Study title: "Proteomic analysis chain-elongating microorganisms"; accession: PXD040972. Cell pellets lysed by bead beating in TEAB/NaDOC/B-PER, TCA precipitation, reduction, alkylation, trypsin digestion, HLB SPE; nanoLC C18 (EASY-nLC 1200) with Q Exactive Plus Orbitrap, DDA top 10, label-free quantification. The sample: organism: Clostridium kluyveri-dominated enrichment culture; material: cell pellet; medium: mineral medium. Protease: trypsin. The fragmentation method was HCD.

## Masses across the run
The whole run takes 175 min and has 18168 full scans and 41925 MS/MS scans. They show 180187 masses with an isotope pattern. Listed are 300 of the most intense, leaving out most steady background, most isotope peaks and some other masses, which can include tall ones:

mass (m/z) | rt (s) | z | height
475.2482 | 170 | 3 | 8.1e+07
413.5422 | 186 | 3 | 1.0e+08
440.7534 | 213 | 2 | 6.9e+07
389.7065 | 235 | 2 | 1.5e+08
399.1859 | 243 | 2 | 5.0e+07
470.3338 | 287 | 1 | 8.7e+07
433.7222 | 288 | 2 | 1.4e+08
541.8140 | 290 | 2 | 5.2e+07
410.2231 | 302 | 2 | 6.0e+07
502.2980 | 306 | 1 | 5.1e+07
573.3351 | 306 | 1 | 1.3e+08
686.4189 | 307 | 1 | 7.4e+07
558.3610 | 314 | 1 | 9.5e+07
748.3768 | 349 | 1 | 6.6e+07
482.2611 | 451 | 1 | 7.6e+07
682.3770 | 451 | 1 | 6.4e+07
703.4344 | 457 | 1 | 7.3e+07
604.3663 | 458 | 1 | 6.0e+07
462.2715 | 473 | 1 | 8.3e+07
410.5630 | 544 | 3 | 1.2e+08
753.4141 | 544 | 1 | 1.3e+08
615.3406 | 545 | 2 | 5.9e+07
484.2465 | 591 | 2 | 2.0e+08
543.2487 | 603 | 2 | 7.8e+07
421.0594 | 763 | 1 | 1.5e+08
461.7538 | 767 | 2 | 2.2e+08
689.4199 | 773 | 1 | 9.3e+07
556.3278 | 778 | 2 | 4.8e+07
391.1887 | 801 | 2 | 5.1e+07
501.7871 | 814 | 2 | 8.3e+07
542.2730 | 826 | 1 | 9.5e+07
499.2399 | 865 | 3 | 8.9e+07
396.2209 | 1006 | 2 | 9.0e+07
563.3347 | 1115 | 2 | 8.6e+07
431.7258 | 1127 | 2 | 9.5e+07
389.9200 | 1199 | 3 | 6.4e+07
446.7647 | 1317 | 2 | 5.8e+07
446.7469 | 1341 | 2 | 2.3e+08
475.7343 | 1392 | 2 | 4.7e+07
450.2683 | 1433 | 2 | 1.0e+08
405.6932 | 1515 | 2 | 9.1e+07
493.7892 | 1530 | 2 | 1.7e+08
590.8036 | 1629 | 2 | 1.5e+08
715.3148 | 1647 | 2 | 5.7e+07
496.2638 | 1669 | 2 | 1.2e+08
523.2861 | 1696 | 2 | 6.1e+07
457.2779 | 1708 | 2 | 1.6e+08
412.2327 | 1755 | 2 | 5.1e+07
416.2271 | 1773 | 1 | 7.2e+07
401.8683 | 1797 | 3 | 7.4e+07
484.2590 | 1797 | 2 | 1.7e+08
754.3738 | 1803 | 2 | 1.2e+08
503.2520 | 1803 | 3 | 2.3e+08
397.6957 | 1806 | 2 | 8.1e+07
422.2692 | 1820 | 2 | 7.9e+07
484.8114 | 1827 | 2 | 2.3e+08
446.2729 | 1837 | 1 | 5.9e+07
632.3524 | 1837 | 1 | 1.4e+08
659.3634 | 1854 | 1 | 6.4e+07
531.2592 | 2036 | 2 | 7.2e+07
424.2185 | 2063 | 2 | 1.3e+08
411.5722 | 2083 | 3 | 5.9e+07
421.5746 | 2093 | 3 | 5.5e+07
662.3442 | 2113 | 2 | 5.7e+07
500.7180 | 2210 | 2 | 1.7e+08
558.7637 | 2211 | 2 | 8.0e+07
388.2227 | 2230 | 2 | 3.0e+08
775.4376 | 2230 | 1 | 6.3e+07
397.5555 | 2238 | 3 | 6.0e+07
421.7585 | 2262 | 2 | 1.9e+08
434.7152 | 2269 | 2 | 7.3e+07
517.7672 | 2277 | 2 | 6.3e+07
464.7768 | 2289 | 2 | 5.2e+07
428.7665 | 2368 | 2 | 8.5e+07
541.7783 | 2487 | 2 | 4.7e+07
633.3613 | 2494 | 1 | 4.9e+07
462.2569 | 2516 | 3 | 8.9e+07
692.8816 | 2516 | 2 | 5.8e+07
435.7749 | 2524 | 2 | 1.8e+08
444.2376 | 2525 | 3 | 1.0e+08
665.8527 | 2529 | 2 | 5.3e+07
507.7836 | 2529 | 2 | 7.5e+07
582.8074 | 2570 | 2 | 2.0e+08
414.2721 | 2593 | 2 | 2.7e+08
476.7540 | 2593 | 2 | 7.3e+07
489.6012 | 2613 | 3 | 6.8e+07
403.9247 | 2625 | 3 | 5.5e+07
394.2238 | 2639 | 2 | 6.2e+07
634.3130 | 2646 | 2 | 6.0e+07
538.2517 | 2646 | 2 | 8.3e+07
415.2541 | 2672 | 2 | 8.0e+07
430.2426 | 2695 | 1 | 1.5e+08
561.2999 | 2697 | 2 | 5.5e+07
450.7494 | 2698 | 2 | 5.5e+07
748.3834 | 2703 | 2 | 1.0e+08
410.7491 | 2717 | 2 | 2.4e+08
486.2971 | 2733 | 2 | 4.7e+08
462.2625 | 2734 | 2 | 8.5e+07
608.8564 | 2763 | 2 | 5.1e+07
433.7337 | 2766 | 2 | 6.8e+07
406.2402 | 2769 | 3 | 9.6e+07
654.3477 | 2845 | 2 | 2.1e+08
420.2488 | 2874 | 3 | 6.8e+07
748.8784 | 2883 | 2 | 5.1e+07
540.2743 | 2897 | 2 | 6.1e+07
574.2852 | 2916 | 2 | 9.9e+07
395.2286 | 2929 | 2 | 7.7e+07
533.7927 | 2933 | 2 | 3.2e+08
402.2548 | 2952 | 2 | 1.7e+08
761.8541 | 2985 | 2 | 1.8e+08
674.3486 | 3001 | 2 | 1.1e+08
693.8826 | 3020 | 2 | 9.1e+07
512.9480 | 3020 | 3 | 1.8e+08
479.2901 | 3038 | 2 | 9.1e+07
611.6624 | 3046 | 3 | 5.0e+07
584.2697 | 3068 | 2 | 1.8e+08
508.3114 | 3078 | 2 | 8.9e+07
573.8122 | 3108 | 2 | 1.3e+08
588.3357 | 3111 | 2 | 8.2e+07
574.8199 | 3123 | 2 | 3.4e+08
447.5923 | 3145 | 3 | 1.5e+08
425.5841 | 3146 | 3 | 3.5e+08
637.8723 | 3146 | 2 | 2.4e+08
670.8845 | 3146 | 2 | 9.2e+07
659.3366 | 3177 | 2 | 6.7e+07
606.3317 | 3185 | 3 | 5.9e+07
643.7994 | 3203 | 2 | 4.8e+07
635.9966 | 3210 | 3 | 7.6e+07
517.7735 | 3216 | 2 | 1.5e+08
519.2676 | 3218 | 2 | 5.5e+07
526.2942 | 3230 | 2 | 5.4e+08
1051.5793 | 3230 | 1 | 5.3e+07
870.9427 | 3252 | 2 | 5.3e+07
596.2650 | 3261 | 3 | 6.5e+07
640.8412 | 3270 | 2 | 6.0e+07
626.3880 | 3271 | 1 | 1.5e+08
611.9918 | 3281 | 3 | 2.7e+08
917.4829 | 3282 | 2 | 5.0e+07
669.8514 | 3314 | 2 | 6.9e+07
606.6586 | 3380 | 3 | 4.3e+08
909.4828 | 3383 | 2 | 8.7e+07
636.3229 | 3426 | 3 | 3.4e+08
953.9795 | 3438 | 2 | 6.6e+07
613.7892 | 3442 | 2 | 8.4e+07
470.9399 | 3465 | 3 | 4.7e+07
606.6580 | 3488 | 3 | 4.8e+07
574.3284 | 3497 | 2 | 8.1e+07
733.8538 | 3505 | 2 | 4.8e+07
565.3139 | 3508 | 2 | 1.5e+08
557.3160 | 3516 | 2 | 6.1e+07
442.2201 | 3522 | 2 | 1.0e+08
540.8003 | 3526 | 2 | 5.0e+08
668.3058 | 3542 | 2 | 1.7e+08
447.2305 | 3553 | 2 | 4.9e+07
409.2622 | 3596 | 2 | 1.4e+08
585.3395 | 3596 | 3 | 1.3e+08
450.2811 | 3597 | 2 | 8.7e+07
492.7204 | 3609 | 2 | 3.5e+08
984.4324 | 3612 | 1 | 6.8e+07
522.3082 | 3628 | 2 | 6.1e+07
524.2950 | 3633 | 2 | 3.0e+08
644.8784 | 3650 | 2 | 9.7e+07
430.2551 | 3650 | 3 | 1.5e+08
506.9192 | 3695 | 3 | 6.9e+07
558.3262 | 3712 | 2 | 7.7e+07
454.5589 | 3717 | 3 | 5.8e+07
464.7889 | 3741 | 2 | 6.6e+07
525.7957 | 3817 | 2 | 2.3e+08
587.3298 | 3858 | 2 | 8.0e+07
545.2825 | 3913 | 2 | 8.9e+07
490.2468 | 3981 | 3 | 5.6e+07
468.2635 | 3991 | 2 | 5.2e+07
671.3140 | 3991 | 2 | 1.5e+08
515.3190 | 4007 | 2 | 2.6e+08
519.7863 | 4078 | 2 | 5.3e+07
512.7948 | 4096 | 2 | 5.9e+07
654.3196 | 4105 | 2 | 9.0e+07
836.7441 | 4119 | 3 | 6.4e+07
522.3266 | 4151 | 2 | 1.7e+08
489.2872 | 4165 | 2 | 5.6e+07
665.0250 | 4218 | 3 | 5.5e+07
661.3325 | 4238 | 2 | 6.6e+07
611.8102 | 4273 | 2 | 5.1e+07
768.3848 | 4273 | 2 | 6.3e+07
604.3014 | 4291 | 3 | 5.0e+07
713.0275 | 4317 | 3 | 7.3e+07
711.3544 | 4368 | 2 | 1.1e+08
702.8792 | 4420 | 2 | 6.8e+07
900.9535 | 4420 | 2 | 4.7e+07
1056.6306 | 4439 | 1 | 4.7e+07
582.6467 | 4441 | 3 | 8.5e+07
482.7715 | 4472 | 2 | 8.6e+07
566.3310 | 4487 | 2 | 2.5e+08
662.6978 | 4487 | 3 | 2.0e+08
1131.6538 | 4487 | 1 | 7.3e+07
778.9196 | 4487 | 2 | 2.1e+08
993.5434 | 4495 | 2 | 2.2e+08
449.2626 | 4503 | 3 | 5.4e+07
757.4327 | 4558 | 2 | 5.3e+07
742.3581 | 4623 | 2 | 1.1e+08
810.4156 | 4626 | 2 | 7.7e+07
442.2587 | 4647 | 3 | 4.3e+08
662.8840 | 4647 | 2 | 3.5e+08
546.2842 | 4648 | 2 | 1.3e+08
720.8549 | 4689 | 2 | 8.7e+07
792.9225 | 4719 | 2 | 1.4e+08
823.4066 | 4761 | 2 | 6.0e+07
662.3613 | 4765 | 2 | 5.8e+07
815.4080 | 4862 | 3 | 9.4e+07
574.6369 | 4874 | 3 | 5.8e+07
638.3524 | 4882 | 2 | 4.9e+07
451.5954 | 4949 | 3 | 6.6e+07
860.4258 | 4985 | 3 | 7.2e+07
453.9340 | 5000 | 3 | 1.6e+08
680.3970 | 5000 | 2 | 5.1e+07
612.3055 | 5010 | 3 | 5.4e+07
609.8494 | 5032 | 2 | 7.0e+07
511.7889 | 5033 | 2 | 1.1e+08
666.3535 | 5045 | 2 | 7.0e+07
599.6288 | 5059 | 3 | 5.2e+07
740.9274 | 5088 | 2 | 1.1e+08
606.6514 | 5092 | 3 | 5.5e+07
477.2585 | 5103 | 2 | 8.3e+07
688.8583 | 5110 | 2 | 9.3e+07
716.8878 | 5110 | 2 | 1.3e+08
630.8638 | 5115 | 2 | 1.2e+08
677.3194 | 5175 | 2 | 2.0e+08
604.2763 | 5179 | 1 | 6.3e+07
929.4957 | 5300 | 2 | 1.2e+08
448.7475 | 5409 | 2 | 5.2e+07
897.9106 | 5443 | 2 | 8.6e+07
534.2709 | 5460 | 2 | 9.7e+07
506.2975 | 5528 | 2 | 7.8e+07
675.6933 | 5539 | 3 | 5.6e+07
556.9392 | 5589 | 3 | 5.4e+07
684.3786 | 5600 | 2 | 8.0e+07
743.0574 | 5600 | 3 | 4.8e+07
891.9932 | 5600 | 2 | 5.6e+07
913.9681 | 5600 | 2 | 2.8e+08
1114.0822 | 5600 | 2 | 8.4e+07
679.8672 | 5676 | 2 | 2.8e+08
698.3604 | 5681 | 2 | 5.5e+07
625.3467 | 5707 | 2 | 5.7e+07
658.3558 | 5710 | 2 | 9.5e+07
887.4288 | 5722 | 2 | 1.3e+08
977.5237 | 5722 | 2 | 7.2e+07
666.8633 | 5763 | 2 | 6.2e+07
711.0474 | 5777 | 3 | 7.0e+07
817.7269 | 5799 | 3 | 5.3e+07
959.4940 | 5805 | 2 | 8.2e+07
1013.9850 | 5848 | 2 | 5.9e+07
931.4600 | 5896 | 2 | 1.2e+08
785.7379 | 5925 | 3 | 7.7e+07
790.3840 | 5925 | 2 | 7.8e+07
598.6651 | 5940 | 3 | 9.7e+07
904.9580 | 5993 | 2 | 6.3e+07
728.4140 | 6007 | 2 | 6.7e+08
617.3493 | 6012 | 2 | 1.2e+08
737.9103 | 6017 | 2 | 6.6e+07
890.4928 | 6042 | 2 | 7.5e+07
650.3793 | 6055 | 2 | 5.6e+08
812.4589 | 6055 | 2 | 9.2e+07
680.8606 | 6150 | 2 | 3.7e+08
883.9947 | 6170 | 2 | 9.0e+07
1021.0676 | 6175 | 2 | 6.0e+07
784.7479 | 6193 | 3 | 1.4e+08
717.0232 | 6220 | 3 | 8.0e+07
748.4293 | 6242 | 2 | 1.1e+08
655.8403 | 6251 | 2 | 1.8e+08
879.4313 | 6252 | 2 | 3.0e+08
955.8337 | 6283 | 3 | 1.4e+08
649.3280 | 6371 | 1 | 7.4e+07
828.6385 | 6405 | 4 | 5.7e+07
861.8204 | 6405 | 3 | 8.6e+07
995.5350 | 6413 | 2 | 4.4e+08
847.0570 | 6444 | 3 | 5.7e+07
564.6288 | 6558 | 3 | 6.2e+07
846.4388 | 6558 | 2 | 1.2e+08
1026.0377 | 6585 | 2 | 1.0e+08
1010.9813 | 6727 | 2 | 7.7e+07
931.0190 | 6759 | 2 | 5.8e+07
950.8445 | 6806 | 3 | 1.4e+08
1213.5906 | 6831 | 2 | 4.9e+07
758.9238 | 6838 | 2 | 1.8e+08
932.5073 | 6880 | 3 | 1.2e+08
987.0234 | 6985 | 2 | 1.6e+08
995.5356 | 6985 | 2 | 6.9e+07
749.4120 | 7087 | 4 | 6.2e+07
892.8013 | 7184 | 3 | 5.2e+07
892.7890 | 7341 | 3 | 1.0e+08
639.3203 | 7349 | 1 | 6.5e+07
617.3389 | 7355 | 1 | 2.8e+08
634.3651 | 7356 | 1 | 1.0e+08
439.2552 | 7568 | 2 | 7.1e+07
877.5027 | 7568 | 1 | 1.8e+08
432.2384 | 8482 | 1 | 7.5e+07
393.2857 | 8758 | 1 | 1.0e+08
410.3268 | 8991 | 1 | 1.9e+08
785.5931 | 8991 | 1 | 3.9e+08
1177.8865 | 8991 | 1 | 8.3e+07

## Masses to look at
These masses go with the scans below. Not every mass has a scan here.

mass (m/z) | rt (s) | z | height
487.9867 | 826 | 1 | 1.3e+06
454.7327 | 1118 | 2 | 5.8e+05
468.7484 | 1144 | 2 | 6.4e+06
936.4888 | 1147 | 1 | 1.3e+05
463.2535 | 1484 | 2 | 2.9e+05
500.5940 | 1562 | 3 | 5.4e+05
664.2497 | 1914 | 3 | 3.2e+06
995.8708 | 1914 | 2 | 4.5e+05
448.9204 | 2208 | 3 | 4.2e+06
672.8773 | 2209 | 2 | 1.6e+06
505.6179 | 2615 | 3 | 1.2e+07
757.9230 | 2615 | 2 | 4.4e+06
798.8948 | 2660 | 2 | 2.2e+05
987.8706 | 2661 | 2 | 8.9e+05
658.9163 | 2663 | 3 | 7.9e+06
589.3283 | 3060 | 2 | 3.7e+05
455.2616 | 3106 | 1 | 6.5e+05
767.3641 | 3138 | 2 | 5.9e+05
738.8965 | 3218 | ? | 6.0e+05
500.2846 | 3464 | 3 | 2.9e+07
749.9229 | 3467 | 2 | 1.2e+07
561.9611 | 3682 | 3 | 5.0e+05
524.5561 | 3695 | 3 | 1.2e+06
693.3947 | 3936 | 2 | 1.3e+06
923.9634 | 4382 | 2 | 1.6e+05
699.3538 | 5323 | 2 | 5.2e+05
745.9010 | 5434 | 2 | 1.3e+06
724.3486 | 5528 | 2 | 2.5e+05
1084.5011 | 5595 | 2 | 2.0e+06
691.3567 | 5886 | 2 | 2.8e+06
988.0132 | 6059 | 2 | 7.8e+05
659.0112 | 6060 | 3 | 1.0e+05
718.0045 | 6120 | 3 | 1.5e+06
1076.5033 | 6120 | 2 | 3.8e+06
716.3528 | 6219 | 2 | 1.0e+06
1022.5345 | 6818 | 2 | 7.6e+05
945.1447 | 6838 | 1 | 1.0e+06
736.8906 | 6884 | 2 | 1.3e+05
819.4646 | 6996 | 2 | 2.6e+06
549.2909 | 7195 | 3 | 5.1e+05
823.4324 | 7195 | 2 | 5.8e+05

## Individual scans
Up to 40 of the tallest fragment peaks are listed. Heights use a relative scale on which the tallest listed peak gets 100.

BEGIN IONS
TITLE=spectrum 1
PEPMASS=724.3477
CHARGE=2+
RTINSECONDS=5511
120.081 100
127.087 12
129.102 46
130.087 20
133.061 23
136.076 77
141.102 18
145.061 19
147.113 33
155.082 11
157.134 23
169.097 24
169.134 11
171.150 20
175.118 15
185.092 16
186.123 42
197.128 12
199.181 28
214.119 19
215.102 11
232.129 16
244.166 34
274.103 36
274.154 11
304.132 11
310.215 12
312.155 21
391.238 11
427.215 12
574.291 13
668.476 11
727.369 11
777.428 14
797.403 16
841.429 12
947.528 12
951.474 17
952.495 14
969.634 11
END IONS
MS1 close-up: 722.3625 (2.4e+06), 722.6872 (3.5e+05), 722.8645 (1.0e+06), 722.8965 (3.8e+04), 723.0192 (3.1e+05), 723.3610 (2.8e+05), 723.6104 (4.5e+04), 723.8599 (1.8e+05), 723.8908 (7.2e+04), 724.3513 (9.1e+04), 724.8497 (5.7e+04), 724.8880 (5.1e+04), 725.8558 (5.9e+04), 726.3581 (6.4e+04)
Top hit: SGEYAVGM[+15.9949]VFFPK [0.98]
Peak identities:
y1 147.113
y2 244.166
y3 391.238
y7 841.429
b2 145.061
b3 274.103
y1-H2O 129.102
y1-NH3 130.087
y7-CH4SO 777.428
int. VGM[+15.9949] 304.132
immonium F 120.081
immonium Y 136.076

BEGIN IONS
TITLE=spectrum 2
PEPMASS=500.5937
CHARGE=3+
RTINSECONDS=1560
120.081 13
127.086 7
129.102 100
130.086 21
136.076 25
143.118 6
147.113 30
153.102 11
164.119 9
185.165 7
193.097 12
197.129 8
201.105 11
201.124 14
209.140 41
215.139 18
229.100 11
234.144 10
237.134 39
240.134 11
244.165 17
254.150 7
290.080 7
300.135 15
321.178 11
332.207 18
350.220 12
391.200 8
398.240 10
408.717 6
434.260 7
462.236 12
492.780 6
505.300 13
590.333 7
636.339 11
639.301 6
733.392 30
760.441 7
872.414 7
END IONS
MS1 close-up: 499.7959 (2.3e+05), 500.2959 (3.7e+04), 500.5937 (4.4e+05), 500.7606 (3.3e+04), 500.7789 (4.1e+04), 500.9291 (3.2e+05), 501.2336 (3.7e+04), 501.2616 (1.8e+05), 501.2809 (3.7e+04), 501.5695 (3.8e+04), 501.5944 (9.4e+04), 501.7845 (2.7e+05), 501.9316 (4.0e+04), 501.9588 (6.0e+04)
Top hit: HVIC[+57.0215]EKPMALSSK [0.99]
Peak identities:
y1 147.113
y2 234.144
y3 321.178
y4 434.260
y5 505.300
y6 636.339
y7 733.392
b2 237.134
b3 350.220
b5 639.301
y1-H2O 129.102
y1-NH3 130.086
b3-H2O 332.207
a2 209.140

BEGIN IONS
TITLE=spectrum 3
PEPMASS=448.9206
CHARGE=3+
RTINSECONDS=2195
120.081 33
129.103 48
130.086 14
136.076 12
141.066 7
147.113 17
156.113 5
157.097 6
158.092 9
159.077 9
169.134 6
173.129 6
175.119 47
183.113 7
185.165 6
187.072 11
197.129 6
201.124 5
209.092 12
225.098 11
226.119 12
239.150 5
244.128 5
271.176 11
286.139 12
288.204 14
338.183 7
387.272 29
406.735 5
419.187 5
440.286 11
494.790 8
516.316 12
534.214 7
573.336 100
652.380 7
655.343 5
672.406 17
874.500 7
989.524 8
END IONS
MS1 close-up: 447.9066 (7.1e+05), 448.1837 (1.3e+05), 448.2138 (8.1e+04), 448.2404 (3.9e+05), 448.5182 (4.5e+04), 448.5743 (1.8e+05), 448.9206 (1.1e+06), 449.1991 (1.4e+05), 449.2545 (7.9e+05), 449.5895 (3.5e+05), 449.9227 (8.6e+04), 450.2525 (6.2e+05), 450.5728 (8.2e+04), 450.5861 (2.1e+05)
Top hit: INKDTTVGEVIR [0.99]
Peak identities:
y1 175.119
y2 288.204
y3 387.272
y4 516.316
y5 573.336
y6 672.406
y8 874.500
y9 989.524
y1-NH3 158.092
y2-NH3 271.176
b6-H2O 655.343
int. VG-CO 129.103
int. VG 157.097
int. GE-CO 159.077
int. TV-CO 173.129
int. TV-H2O 183.113
int. GE 187.072
int. TV 201.124
int. KD 244.128
int. VGE 286.139

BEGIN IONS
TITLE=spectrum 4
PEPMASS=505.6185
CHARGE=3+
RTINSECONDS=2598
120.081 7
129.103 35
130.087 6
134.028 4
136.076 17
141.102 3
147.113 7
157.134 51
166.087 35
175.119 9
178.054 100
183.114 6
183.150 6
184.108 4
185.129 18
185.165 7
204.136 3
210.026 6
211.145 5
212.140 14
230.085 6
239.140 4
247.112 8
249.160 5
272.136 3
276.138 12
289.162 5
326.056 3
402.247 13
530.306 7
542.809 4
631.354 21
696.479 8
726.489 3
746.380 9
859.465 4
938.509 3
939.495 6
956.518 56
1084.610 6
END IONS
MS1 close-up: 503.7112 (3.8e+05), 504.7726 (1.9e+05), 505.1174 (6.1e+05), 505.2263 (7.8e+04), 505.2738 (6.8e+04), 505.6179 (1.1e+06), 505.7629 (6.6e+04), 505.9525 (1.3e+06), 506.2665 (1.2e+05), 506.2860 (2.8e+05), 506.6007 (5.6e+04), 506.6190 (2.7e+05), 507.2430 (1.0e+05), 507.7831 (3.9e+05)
Top hit: ALVM[+15.9949]KPIDTQLNR [0.99]
Peak identities:
y1 175.119
y2 289.162
y3 402.247
y4 530.306
y5 631.354
y6 746.380
y7 859.465
y8 956.518
y9 1084.610
y9 2+ 542.809
b2 185.129
y2-NH3 272.136
y8-H2O 938.509
y8-NH3 939.495
a2 157.134
int. PI-CO 183.150
int. PI 211.145
int. VM[+15.9949] 247.112
int. M[+15.9949]K 276.138

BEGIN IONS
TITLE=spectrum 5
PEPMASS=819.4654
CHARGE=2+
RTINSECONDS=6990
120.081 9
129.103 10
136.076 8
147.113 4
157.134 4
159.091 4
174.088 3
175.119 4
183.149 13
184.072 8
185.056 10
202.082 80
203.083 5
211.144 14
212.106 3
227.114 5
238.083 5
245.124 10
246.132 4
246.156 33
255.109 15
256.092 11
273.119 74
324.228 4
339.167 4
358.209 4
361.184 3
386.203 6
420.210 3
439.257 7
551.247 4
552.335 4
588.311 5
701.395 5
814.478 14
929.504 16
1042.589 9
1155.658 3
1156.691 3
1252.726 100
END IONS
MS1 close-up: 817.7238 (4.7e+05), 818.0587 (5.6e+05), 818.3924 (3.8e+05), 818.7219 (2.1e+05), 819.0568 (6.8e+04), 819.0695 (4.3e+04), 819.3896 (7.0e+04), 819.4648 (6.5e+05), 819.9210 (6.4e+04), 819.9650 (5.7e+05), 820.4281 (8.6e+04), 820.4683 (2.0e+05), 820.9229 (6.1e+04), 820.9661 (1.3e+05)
Top hit: NSAIPLIDLINIDAR [0.99]
Peak identities:
y1 175.119
y2 246.156
y3 361.184
y5 588.311
y6 701.395
y7 814.478
y8 929.504
y9 1042.589
y11 1252.726
b2 202.082
b3 273.119
b4 386.203
b2-H2O 184.072
b2-NH3 185.056
b3-H2O 255.109
b3-NH3 256.092
a2 174.088
a3 245.124
a4 358.209
int. IP-CO 183.149
int. IP 211.144
int. IPL 324.228
int. PLID 439.257
int. PLIDL 552.335
b2 iso1 203.083

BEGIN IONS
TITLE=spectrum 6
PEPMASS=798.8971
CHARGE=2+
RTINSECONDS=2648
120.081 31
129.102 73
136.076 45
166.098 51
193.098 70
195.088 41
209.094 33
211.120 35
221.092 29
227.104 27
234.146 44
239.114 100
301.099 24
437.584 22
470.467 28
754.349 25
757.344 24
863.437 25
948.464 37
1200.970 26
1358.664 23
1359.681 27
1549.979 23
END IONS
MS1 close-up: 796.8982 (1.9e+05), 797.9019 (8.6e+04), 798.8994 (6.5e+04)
Top hit: HTPEIEENLNSVSK [0.60]; or something unlisted [0.40]
Peak identities:
y2 234.146
y12 1358.664
b2 239.114
y1-H2O 129.102
a2 211.120

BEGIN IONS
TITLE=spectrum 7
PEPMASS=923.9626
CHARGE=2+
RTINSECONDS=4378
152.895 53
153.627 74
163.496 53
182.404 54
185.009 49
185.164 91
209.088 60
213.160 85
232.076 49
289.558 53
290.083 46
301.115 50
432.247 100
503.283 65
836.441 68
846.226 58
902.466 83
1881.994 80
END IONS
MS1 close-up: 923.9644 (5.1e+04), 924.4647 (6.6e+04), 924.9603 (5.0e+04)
Top hit: VIAC[+57.0215]ELGTTGENVAN[+0.9840]GIK [0.50]; or something unlisted [0.50]
Peak identities:
y4 432.247
y5 503.283
y9 902.466
b2 213.160
a2 185.164
int. GEN 301.115

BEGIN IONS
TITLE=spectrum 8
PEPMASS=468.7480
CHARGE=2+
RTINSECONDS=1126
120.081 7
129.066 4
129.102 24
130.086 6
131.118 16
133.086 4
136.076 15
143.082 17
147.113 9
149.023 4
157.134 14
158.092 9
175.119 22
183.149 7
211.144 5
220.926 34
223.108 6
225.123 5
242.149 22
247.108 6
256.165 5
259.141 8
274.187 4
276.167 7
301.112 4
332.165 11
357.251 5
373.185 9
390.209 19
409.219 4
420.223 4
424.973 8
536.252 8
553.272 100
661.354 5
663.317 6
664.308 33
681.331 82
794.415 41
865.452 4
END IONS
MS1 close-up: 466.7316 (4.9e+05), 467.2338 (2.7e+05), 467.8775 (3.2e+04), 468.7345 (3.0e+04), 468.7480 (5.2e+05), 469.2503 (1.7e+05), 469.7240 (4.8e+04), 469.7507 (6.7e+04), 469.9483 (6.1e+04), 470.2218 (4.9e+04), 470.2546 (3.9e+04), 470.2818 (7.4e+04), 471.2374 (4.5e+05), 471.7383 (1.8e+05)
Top hit: AALQYNTR [0.99]
Peak identities:
y1 175.119
y2 276.167
y3 390.209
y4 553.272
y5 681.331
y6 794.415
y7 865.452
b2 143.082
b3 256.165
y1-NH3 158.092
y2-NH3 259.141
y3-NH3 373.185
y4-NH3 536.252
y5-H2O 663.317
y5-NH3 664.308
y5-H2O 2+ 332.165
int. LQ 242.149
immonium Y 136.076

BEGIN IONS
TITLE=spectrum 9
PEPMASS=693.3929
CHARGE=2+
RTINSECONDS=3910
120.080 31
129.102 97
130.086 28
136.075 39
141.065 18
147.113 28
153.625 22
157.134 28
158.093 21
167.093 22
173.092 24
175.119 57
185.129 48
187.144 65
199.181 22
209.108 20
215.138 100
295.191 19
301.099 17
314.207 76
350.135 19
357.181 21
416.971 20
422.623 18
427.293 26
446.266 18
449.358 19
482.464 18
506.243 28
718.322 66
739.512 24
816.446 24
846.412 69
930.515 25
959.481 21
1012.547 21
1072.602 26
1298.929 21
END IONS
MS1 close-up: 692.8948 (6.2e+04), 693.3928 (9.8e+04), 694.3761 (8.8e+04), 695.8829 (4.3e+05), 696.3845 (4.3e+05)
Top hit: TLVLIKPDAMER [0.99]
Peak identities:
y1 175.119
y4 506.243
y6 718.322
y7 846.412
y8 959.481
y9 1072.602
b2 215.138
b3 314.207
b4 427.293
y1-NH3 158.093
a2 187.144

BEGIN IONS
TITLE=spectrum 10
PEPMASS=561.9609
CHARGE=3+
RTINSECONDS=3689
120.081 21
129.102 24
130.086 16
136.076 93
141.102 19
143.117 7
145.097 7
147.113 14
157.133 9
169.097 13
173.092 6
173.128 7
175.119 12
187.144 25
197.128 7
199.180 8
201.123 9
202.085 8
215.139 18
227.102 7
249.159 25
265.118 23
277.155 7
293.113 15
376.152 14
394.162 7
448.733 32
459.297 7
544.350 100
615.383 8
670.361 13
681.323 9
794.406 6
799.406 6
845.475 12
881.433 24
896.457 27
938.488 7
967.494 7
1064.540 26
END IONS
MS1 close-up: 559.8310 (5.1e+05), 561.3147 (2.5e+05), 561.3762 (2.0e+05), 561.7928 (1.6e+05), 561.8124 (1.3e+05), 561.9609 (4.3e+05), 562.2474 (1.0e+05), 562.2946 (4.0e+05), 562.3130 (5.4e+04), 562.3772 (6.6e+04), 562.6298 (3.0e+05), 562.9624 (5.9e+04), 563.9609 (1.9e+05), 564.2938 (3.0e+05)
Top hit: YETILPAPESSHAIR [0.99]
Peak identities:
y1 175.119
y6 670.361
y7 799.406
y8 896.457
y8 2+ 448.733
y9 967.494
y10 1064.540
b2 293.113
b3 394.162
b3-H2O 376.152
a2 265.118
immonium Y 136.076

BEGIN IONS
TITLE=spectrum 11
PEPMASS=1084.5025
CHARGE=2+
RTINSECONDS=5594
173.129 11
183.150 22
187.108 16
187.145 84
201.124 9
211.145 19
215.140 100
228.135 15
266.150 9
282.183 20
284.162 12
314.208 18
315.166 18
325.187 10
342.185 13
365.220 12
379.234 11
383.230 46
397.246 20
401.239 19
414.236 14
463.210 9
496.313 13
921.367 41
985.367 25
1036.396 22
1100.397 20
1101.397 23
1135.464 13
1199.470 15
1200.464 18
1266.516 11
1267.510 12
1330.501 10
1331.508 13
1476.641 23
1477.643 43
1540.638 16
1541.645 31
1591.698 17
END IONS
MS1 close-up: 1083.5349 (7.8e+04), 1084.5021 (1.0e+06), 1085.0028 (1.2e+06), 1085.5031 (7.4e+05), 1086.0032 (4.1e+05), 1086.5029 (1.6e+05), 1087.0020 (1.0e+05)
Top hit: TIVSLNPIMVDGTGM[+15.9949]C[+57.0215]GAC[+57.0215]R [0.90]
Peak identities:
y4 463.210
y9 985.367
y10 1100.397
y11 1199.470
y12 1330.501
y14 1540.638
b2 215.140
b3 314.208
b4 401.239
y9-CH4SO 921.367
y10-CH4SO 1036.396
y11-CH4SO 1135.464
y14-CH4SO 1476.641
b4-H2O 383.230
b5-H2O 496.313
a2 187.145
int. SL-CO 173.129
int. PI-CO 183.150
int. VS 187.108
int. SL 201.124
int. PI 211.145
int. LN 228.135
int. SLN 315.166
int. LNP 325.187
int. PIM 342.185
int. VSLN 414.236
y10 iso1 1101.397
y11 iso1 1200.464
y12 iso1 1331.508

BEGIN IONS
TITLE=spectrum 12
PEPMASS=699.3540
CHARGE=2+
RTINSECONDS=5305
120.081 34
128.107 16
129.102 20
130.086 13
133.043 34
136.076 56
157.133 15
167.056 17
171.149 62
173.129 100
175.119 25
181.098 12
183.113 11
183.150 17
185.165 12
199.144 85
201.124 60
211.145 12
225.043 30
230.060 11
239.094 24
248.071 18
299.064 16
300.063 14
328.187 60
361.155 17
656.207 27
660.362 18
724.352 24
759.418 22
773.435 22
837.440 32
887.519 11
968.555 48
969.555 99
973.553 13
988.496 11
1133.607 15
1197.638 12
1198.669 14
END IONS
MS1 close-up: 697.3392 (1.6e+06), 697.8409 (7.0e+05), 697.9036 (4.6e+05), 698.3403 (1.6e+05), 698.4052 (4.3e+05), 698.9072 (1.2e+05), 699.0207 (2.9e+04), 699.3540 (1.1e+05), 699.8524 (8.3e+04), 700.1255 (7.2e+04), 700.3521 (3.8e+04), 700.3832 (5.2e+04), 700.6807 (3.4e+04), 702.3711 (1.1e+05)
Top hit: SIC[+57.0215]SIITM[+15.9949]ESLK [0.90]
Peak identities:
y6 724.352
y7 837.440
b2 201.124
b3 361.155
y1-H2O 129.102
y1-NH3 130.086
y9-CH4SO 973.553
b2-H2O 183.113
a2 173.129
immonium C(cam) 133.043

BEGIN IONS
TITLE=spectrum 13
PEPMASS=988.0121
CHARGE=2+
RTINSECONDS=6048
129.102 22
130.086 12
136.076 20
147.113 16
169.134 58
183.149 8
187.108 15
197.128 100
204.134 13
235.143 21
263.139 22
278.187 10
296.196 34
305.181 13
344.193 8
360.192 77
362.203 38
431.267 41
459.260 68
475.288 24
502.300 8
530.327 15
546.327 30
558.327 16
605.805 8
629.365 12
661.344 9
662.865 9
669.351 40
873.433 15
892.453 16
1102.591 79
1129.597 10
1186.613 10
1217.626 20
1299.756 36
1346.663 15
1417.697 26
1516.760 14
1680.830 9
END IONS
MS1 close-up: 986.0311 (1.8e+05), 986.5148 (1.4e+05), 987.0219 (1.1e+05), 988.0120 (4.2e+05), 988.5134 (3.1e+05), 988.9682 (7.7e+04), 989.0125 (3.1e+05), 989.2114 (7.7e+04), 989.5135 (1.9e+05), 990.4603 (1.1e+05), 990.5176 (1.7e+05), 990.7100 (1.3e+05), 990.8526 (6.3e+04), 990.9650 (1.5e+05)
Top hit: VPVYVAEDPISC[+57.0215]VALGTGK [0.99]
Peak identities:
y1 147.113
y2 204.134
y3 305.181
y4 362.203
y5 475.288
y6 546.327
y9 892.453
y11 1102.591
y12 1217.626
y13 1346.663
y14 1417.697
y15 1516.760
b2 197.128
b3 296.196
b4 459.260
b5 558.327
b6 629.365
b8 873.433
y1-H2O 129.102
y1-NH3 130.086
y2-NH3 187.108
y4-H2O 344.193
b3-H2O 278.187
a2 169.134
a4 431.267
int. VY-CO 235.143
int. VY 263.139
int. PVY 360.192
immonium Y 136.076

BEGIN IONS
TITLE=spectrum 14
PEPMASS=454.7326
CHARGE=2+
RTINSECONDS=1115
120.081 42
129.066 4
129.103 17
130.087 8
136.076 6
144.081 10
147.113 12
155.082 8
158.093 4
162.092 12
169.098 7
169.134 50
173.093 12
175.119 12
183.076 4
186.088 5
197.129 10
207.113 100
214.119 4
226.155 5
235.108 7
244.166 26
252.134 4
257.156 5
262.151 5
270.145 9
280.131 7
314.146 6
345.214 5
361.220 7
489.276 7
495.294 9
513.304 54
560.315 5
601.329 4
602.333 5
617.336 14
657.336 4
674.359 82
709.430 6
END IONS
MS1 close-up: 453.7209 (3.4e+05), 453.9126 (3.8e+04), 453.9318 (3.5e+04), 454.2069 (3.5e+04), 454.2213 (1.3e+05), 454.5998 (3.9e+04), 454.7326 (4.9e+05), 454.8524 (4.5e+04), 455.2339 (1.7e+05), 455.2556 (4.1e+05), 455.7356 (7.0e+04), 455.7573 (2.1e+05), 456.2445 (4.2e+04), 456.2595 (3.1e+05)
Top hit: YAGGAEGRK [0.90]
Peak identities:
y1 147.113
y4 489.276
y5 560.315
y6 617.336
y7 674.359
b2 235.108
y1-H2O 129.103
y1-NH3 130.087
y7-NH3 657.336
a2 207.113
int. AG 129.066
int. AGG 186.088
immonium Y 136.076

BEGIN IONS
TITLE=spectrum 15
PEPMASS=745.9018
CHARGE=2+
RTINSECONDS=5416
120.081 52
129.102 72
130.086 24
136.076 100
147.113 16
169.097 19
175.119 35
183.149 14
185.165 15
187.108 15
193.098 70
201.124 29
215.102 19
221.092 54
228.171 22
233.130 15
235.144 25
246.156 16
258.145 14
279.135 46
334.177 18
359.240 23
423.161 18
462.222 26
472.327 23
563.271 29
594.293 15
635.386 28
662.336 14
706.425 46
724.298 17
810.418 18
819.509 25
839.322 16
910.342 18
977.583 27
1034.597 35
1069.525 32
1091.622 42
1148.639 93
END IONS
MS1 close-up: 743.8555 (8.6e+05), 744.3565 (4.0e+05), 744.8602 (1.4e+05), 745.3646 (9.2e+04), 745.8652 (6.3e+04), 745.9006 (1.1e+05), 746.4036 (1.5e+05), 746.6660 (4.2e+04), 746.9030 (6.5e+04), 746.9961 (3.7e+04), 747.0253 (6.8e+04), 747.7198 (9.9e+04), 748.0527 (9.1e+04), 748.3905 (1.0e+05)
Top hit: VDQGGGGTIAYILAR [0.99]
Peak identities:
y1 175.119
y2 246.156
y3 359.240
y4 472.327
y5 635.386
y6 706.425
y7 819.509
y9 977.583
y10 1034.597
y11 1091.622
y12 1148.639
b2 215.102
a2 187.108
immonium Y 136.076

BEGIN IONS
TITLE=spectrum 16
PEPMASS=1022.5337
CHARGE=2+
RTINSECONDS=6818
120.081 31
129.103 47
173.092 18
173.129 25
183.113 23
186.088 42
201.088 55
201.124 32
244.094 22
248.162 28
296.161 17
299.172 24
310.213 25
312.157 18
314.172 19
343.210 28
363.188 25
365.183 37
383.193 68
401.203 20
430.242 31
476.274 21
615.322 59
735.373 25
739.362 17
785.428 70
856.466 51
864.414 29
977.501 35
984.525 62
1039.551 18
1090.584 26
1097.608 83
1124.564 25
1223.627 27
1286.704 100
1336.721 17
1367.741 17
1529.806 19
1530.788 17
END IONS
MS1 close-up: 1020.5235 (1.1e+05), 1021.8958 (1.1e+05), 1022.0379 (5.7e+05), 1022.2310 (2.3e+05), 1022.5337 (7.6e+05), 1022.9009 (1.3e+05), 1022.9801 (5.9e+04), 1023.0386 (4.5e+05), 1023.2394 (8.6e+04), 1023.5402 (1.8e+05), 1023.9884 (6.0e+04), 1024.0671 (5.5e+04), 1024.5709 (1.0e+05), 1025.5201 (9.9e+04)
Top hit: EALSLNEPVIIEC[+57.0215]VIDTK with an M+1 precursor [0.95]
Peak identities:
y2 248.162
y3 363.188
y4 476.274
y6 735.373
y7 864.414
y8 977.501
y9 1090.584
y11 1286.704
b2 201.088
b3 314.172
b4 401.203
y1-H2O 129.103
b3-H2O 296.161
b4-H2O 383.193
b7-H2O 739.362
a2 173.092
int. LS-CO 173.129
int. LS-H2O 183.113
int. LS 201.124
int. NE 244.094
int. PVI 310.213

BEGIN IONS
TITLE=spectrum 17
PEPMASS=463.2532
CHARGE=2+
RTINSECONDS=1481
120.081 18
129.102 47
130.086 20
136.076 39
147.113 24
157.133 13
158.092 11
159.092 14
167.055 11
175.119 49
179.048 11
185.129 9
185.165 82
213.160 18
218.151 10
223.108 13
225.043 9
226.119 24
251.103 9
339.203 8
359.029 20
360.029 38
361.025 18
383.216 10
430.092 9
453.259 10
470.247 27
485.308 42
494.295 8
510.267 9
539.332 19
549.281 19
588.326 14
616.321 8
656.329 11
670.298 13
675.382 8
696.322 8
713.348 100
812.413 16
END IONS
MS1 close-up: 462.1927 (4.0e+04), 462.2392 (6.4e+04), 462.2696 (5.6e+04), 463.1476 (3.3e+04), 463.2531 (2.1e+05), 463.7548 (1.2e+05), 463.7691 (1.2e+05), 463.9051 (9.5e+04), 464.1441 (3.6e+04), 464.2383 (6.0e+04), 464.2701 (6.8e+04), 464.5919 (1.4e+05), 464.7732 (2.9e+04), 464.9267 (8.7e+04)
Top hit: IVGWSAHR [0.99]
Peak identities:
y1 175.119
y3 383.216
y4 470.247
y5 656.329
y6 713.348
y7 812.413
b2 213.160
y1-NH3 158.092
y6-NH3 696.322
a2 185.165
immonium W 159.092

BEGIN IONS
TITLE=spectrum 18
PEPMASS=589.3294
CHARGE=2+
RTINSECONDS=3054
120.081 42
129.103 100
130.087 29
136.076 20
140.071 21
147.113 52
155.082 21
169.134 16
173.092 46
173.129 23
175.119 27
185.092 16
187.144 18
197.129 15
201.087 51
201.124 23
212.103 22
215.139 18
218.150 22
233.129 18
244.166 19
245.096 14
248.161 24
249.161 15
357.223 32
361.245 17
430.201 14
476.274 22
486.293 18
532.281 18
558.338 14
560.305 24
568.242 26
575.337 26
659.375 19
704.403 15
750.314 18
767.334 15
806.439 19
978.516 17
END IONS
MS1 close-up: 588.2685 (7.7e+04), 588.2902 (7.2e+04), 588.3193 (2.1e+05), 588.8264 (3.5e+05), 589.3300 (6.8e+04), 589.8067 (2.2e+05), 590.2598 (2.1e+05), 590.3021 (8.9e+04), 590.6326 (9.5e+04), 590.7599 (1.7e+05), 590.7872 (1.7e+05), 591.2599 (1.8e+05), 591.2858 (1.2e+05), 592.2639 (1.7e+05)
Top hit: QTASTIVDLTK with an M+1 precursor [0.99]
Peak identities:
y1 147.113
y2 248.161
y3 361.245
y4 476.274
y5 575.337
y1-H2O 129.103
y1-NH3 130.087
b2-H2O 212.103

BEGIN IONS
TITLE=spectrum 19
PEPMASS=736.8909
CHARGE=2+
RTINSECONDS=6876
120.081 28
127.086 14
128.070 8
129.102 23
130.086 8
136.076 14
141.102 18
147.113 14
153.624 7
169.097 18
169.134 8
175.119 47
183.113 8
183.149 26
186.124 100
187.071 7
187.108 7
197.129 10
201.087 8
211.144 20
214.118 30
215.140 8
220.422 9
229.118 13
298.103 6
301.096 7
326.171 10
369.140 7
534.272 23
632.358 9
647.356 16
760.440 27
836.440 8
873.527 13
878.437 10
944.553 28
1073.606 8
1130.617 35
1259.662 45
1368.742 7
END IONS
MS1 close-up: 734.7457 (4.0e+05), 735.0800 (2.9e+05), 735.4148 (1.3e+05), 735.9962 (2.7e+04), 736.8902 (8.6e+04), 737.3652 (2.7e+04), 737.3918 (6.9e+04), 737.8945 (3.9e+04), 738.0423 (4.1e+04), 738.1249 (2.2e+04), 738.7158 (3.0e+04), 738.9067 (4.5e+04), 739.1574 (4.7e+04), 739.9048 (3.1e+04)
Top hit: NVEGEAILLMLDR [0.99]
Peak identities:
y1 175.119
y4 534.272
y5 647.356
y6 760.440
y7 873.527
y8 944.553
y9 1073.606
y10 1130.617
y11 1259.662
b2 214.118
a2 186.124
int. EG 187.071
int. EA 201.087
int. VE 229.118

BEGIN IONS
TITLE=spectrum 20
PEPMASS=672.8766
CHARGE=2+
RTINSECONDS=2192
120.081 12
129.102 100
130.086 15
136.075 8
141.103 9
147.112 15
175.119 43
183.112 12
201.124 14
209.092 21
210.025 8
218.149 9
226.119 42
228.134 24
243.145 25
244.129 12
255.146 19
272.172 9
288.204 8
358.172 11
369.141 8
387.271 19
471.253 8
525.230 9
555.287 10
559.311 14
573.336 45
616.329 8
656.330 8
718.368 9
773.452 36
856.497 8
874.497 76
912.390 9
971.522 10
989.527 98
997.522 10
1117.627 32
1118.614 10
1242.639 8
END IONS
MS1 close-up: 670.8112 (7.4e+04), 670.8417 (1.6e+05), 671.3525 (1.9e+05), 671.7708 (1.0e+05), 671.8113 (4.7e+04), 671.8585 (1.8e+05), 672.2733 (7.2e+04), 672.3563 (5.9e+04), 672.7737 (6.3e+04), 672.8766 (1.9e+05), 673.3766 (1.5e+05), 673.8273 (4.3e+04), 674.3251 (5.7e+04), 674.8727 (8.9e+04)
The same neutral mass as scan 3, in a different charge state and at about the same time. Recurring here: that scan's y1, y2, y3, y5, y8 and y9.
Top hit: INKDTTVGEVIR [0.99]
Peak identities:
y1 175.119
y2 288.204
y3 387.271
y5 573.336
y7 773.452
y8 874.497
y9 989.527
y10 1117.627
y10 2+ 559.311
y11 2+ 616.329
b2 228.134
b4 471.253
y8-H2O 856.497
y9-H2O 971.522
b6-NH3 656.330
int. TV-H2O 183.112
int. TV 201.124
int. NK 243.145
int. KD 244.129
int. NKD 358.172

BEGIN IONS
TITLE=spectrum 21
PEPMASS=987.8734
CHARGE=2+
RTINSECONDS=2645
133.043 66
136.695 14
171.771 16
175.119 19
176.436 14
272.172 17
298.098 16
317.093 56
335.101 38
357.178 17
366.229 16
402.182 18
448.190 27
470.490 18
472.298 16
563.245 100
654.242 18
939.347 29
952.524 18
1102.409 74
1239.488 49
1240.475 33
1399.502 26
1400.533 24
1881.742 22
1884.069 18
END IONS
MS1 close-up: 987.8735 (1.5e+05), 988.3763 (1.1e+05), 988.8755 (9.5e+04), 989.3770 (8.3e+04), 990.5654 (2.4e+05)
Top hit: SSC[+57.0215]IQC[+57.0215]HYC[+57.0215]TDMC[+57.0215]PR [0.99]
Peak identities:
y1 175.119
y2 272.172
y4 563.245
y7 939.347
y8 1102.409
y9 1239.488
y10 1399.502
b3 335.101
b4 448.190
b3-H2O 317.093
int. C[+57.0215]H 298.098
int. C[+57.0215]IQ 402.182
immonium C(cam) 133.043

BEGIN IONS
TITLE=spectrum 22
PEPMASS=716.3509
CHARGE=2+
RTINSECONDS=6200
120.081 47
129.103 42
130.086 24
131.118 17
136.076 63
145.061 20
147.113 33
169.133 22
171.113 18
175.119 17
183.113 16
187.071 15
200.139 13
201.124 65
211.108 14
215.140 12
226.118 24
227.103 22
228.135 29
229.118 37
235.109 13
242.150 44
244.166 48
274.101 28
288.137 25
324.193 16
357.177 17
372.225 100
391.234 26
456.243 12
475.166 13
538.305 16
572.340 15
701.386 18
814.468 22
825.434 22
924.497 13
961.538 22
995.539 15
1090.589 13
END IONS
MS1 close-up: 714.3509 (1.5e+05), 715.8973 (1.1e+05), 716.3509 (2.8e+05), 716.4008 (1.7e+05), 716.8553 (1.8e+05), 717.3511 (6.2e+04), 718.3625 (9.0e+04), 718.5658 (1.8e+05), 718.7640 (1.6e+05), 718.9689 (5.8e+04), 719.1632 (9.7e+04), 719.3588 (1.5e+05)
Compared with scan 1, this peptide measures about 15.99 Da lighter. The peaks in common include that scan's b2, b3, y1, y2 and y3. Moved by the same mass: scan 1's y7 to 825.434.
Top hit: SGEYAVGMVFFPK [0.99]
Peak identities:
y1 147.113
y2 244.166
y3 391.234
y4 538.305
y7 825.434
y8 924.497
y9 995.539
b2 145.061
b3 274.101
y1-H2O 129.103
y1-NH3 130.086
int. AVG 228.135
int. VGM 288.137
immonium F 120.081
immonium Y 136.076

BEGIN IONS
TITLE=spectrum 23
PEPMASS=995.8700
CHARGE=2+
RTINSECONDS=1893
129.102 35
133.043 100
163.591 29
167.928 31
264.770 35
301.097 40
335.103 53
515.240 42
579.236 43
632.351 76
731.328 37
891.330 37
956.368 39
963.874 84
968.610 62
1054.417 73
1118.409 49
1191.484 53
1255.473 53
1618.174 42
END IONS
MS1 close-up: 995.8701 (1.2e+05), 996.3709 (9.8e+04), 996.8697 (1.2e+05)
Against scan 21, this peptide measures about 15.99 Da heavier. The peaks in common include scan 21's b3. Moved by the same mass: that scan's y4 to 579.236, y8 to 1118.409, y9 to 1255.473.
Top hit: SSC[+57.0215]IQC[+57.0215]HYC[+57.0215]TDM[+15.9949]C[+57.0215]PR [0.90]
Peak identities:
y4 579.236
y8 1118.409
y9 1255.473
b3 335.103
y4-CH4SO 515.240
precursor-CH4SO 2+ 963.874
immonium C(cam) 133.043

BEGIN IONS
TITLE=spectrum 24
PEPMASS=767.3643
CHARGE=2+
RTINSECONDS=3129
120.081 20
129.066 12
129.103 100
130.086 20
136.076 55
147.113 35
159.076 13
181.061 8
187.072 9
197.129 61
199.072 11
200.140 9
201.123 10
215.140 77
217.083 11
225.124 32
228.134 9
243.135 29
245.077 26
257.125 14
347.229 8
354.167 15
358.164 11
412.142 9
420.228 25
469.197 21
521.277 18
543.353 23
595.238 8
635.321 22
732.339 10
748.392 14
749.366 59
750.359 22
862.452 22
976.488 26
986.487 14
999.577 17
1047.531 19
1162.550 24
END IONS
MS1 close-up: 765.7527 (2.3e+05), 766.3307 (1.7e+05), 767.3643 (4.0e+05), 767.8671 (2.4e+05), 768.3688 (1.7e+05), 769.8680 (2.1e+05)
Top hit: ELEDANINNTC[+57.0215]LK [0.99]
Peak identities:
y1 147.113
y3 420.228
y4 521.277
y5 635.321
y6 749.366
y7 862.452
y8 976.488
y9 1047.531
y10 1162.550
b2 243.135
y1-H2O 129.103
y1-NH3 130.086
y6-NH3 732.339
b2-H2O 225.124
b3-H2O 354.167
b4-H2O 469.197
a2 215.140
int. DA-CO 159.076
int. DA 187.072
int. NI-CO 200.140
int. ED-CO 217.083
int. NI 228.134
int. ED 245.077
int. LED 358.164

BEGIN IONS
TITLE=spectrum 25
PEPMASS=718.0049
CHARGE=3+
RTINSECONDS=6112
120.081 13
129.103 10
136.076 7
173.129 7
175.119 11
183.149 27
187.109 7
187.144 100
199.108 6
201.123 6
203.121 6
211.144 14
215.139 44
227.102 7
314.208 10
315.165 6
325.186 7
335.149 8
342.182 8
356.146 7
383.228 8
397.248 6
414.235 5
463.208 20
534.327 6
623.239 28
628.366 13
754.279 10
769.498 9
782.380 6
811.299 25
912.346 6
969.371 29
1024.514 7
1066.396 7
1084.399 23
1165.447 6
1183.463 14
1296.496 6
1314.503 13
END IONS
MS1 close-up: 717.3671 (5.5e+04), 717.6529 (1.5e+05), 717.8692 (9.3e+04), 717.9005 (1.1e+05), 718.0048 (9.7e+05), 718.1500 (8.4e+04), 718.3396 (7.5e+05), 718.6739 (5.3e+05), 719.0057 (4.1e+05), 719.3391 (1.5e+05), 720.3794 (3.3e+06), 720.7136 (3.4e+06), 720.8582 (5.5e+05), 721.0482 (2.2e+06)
Relative to scan 11, the neutral mass is about 16.00 Da lighter. The peaks in common include scan 11's b2, b3 and y4. Shifted by that mass: scan 11's y9 to 969.371, y10 to 1084.399, y11 to 1183.463, y12 to 1314.503.
Top hit: TIVSLNPIMVDGTGMC[+57.0215]GAC[+57.0215]R [0.99]
Peak identities:
y1 175.119
y2 335.149
y4 463.208
y5 623.239
y6 754.279
y7 811.299
y8 912.346
y9 969.371
y10 1084.399
y11 1183.463
y12 1314.503
b2 215.139
b3 314.208
b6 628.366
y10-H2O 1066.396
y11-H2O 1165.447
y12-H2O 1296.496
b4-H2O 383.228
a2 187.144
int. SL-CO 173.129
int. PI-CO 183.149
int. VS 187.109
int. SL 201.123
int. PI 211.144
int. SLN 315.165
int. LNP 325.186
int. PIM 342.182
int. VSLN 414.235

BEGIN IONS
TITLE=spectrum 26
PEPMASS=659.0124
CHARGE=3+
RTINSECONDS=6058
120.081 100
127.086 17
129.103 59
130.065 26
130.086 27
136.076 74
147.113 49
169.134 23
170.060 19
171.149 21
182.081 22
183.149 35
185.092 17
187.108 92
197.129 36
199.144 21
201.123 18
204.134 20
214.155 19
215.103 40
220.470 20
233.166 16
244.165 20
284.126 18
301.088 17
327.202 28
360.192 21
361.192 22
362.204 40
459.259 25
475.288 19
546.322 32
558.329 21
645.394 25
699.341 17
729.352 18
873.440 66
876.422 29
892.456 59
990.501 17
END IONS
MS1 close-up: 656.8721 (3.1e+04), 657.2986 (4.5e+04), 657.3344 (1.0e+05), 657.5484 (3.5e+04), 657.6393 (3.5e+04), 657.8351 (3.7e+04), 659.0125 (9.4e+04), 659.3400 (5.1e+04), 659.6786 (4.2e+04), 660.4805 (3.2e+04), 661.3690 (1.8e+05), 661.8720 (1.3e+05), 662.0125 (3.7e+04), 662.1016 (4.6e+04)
The same neutral mass as scan 13, in a different charge state and at about the same time. Shared peaks include that scan's b5, b8, y1, y2, y4, y5, y6 and y9.
Top hit: VPVYVAEDPISC[+57.0215]VALGTGK [0.99]
Peak identities:
y1 147.113
y2 204.134
y4 362.204
y5 475.288
y6 546.322
y7 645.394
y9 892.456
b2 197.129
b4 459.259
b5 558.329
b8 873.440
y1-H2O 129.103
y1-NH3 130.086
y2-NH3 187.108
a2 169.134
int. IS 201.123
int. PVY 360.192
immonium Y 136.076

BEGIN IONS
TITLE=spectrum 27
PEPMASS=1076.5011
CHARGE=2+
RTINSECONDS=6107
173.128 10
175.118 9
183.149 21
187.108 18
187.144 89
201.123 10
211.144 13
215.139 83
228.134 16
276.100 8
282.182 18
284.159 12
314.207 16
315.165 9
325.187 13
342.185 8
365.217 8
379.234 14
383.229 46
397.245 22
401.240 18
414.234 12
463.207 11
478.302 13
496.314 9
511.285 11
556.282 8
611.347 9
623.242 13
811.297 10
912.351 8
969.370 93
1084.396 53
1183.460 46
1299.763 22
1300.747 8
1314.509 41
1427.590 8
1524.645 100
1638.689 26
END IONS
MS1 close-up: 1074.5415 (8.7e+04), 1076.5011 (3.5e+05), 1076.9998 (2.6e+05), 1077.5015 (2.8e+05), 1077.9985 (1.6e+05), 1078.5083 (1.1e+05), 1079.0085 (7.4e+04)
The same neutral mass as scan 25, at another charge and at about the same time. Recurring here: that scan's y4, y5, y7, y8, y9, y10, y11 and y12.
Top hit: TIVSLNPIMVDGTGMC[+57.0215]GAC[+57.0215]R [0.99]
Peak identities:
y1 175.118
y4 463.207
y5 623.242
y7 811.297
y8 912.351
y9 969.370
y10 1084.396
y11 1183.460
y12 1314.509
y13 1427.590
y14 1524.645
y15 1638.689
b2 215.139
b3 314.207
b4 401.240
b4-H2O 383.229
b5-H2O 496.314
b6-NH3 611.347
a2 187.144
int. SL-CO 173.128
int. PI-CO 183.149
int. VS 187.108
int. SL 201.123
int. PI 211.144
int. LN 228.134
int. SLN 315.165
int. LNP 325.187
int. PIM 342.185
int. VSLN 414.234
int. PIMVD 556.282

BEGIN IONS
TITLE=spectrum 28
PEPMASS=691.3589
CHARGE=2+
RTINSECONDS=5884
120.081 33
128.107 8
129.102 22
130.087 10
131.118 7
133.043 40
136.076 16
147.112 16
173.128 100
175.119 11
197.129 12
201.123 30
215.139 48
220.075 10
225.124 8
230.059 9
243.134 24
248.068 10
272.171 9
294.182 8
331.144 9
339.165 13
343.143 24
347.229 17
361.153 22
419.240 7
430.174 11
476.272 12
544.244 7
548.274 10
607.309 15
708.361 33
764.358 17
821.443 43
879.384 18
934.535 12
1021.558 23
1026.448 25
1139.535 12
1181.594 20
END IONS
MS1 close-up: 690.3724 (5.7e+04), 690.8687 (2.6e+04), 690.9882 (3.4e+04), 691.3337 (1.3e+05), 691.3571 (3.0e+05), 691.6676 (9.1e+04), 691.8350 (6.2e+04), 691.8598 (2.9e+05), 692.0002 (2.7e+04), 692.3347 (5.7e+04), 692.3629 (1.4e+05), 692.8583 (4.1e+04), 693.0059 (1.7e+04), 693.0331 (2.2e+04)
Compared with scan 12, the neutral mass is about 15.99 Da lighter. Recurring here: scan 12's b2 and b3. Moved by the same mass: scan 12's y6 to 708.361, y7 to 821.443.
Top hit: SIC[+57.0215]SIITMESLK [0.99]
Peak identities:
y1 147.112
y3 347.229
y4 476.272
y5 607.309
y6 708.361
y7 821.443
y8 934.535
y9 1021.558
y10 1181.594
b2 201.123
b3 361.153
y1-H2O 129.102
y1-NH3 130.087
b3-H2O 343.143
b4-H2O 430.174
a2 173.128
int. IT-H2O 197.129
int. IT 215.139
int. C[+57.0215]S-CO 220.075
int. C[+57.0215]S-H2O 230.059
int. C[+57.0215]S 248.068
immonium C(cam) 133.043
Further peaks fit a co-eluting peptide: EIIFDTDEFPR (2+), giving y1 175.119, b2 243.134, y2 272.171, y3 419.240, y6 764.358, y7 879.384, y8 1026.448, y9 1139.535

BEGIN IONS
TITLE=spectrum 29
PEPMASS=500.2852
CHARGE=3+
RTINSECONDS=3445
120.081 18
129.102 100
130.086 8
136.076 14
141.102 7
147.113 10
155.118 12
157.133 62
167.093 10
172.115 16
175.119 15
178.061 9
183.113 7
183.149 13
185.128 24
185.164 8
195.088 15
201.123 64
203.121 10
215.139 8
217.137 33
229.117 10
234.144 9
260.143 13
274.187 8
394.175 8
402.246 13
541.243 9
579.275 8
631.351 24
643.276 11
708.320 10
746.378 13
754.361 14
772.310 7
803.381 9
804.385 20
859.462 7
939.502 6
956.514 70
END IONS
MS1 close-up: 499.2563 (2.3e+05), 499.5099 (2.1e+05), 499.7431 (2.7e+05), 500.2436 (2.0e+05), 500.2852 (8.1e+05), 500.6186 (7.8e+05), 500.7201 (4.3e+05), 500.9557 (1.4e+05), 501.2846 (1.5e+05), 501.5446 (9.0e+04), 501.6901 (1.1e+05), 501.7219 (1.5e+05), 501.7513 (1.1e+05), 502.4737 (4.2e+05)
Against scan 4, this peptide measures about 16.00 Da lighter. Shared peaks include scan 4's b2, y1, y3, y5, y6, y7 and y8.
Top hit: ALVMKPIDTQLNR [0.99]
Peak identities:
y1 175.119
y3 402.246
y5 631.351
y6 746.378
y7 859.462
y8 956.514
b2 185.128
a2 157.133

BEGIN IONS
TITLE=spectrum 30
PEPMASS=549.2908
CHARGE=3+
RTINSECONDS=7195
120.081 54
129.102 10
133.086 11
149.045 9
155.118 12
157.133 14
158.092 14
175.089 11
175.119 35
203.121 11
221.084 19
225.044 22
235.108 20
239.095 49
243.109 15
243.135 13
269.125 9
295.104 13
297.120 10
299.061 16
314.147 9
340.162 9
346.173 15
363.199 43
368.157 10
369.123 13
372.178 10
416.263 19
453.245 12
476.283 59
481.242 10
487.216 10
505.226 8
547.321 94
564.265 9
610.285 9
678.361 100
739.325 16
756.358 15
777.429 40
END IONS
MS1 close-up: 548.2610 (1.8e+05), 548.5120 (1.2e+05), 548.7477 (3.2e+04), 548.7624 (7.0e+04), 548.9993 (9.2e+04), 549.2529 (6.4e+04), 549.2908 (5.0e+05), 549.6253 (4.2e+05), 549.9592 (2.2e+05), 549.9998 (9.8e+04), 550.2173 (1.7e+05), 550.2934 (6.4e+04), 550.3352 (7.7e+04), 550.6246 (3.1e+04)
Top hit: AGNAALEEIVMAISTR [0.99]
Peak identities:
y1 175.119
y3 363.199
y4 476.283
y5 547.321
y6 678.361
y7 777.429
b3 243.109
b4 314.147
b8 756.358
y1-NH3 158.092
y3-NH3 346.173
b4-NH3 297.120
b5-NH3 368.157
b6-NH3 481.242
b7-NH3 610.285
b8-NH3 739.325
int. LE 243.135
int. LEE 372.178

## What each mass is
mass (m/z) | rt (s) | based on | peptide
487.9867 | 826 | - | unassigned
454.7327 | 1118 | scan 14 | YAGGAEGRK
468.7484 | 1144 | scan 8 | AALQYNTR
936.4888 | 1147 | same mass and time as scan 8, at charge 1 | AALQYNTR
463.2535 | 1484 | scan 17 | IVGWSAHR
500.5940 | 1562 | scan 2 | HVIC[+57.0215]EKPMALSSK
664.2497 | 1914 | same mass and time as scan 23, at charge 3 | SSC[+57.0215]IQC[+57.0215]HYC[+57.0215]TDM[+15.9949]C[+57.0215]PR
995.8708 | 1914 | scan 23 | SSC[+57.0215]IQC[+57.0215]HYC[+57.0215]TDM[+15.9949]C[+57.0215]PR
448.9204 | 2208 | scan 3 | INKDTTVGEVIR
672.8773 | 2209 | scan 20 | INKDTTVGEVIR
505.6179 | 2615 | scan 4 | ALVM[+15.9949]KPIDTQLNR
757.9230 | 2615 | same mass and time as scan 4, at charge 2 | ALVM[+15.9949]KPIDTQLNR
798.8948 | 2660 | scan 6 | HTPEIEENLNSVSK (uncertain)
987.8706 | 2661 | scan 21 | SSC[+57.0215]IQC[+57.0215]HYC[+57.0215]TDMC[+57.0215]PR
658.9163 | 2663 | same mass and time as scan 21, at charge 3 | SSC[+57.0215]IQC[+57.0215]HYC[+57.0215]TDMC[+57.0215]PR
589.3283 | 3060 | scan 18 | QTASTIVDLTK with an M+1 precursor
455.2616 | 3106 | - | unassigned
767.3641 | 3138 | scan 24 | ELEDANINNTC[+57.0215]LK
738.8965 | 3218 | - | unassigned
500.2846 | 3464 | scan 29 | ALVMKPIDTQLNR
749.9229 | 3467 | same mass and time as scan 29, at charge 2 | ALVMKPIDTQLNR
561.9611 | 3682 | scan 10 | YETILPAPESSHAIR
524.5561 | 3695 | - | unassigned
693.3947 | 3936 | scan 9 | TLVLIKPDAMER
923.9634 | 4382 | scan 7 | VIAC[+57.0215]ELGTTGENVAN[+0.9840]GIK (only a guess)
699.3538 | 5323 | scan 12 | SIC[+57.0215]SIITM[+15.9949]ESLK
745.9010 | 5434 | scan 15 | VDQGGGGTIAYILAR
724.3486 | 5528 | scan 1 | SGEYAVGM[+15.9949]VFFPK
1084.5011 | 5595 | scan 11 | TIVSLNPIMVDGTGM[+15.9949]C[+57.0215]GAC[+57.0215]R
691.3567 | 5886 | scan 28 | SIC[+57.0215]SIITMESLK
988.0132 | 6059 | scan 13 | VPVYVAEDPISC[+57.0215]VALGTGK
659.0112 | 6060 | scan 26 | VPVYVAEDPISC[+57.0215]VALGTGK
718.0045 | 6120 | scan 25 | TIVSLNPIMVDGTGMC[+57.0215]GAC[+57.0215]R
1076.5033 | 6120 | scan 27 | TIVSLNPIMVDGTGMC[+57.0215]GAC[+57.0215]R
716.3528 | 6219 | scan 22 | SGEYAVGMVFFPK
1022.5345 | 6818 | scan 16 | EALSLNEPVIIEC[+57.0215]VIDTK with an M+1 precursor
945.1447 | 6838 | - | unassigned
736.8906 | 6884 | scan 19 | NVEGEAILLMLDR
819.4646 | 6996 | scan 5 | NSAIPLIDLINIDAR
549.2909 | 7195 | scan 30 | AGNAALEEIVMAISTR
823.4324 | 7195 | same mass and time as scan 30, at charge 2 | AGNAALEEIVMAISTR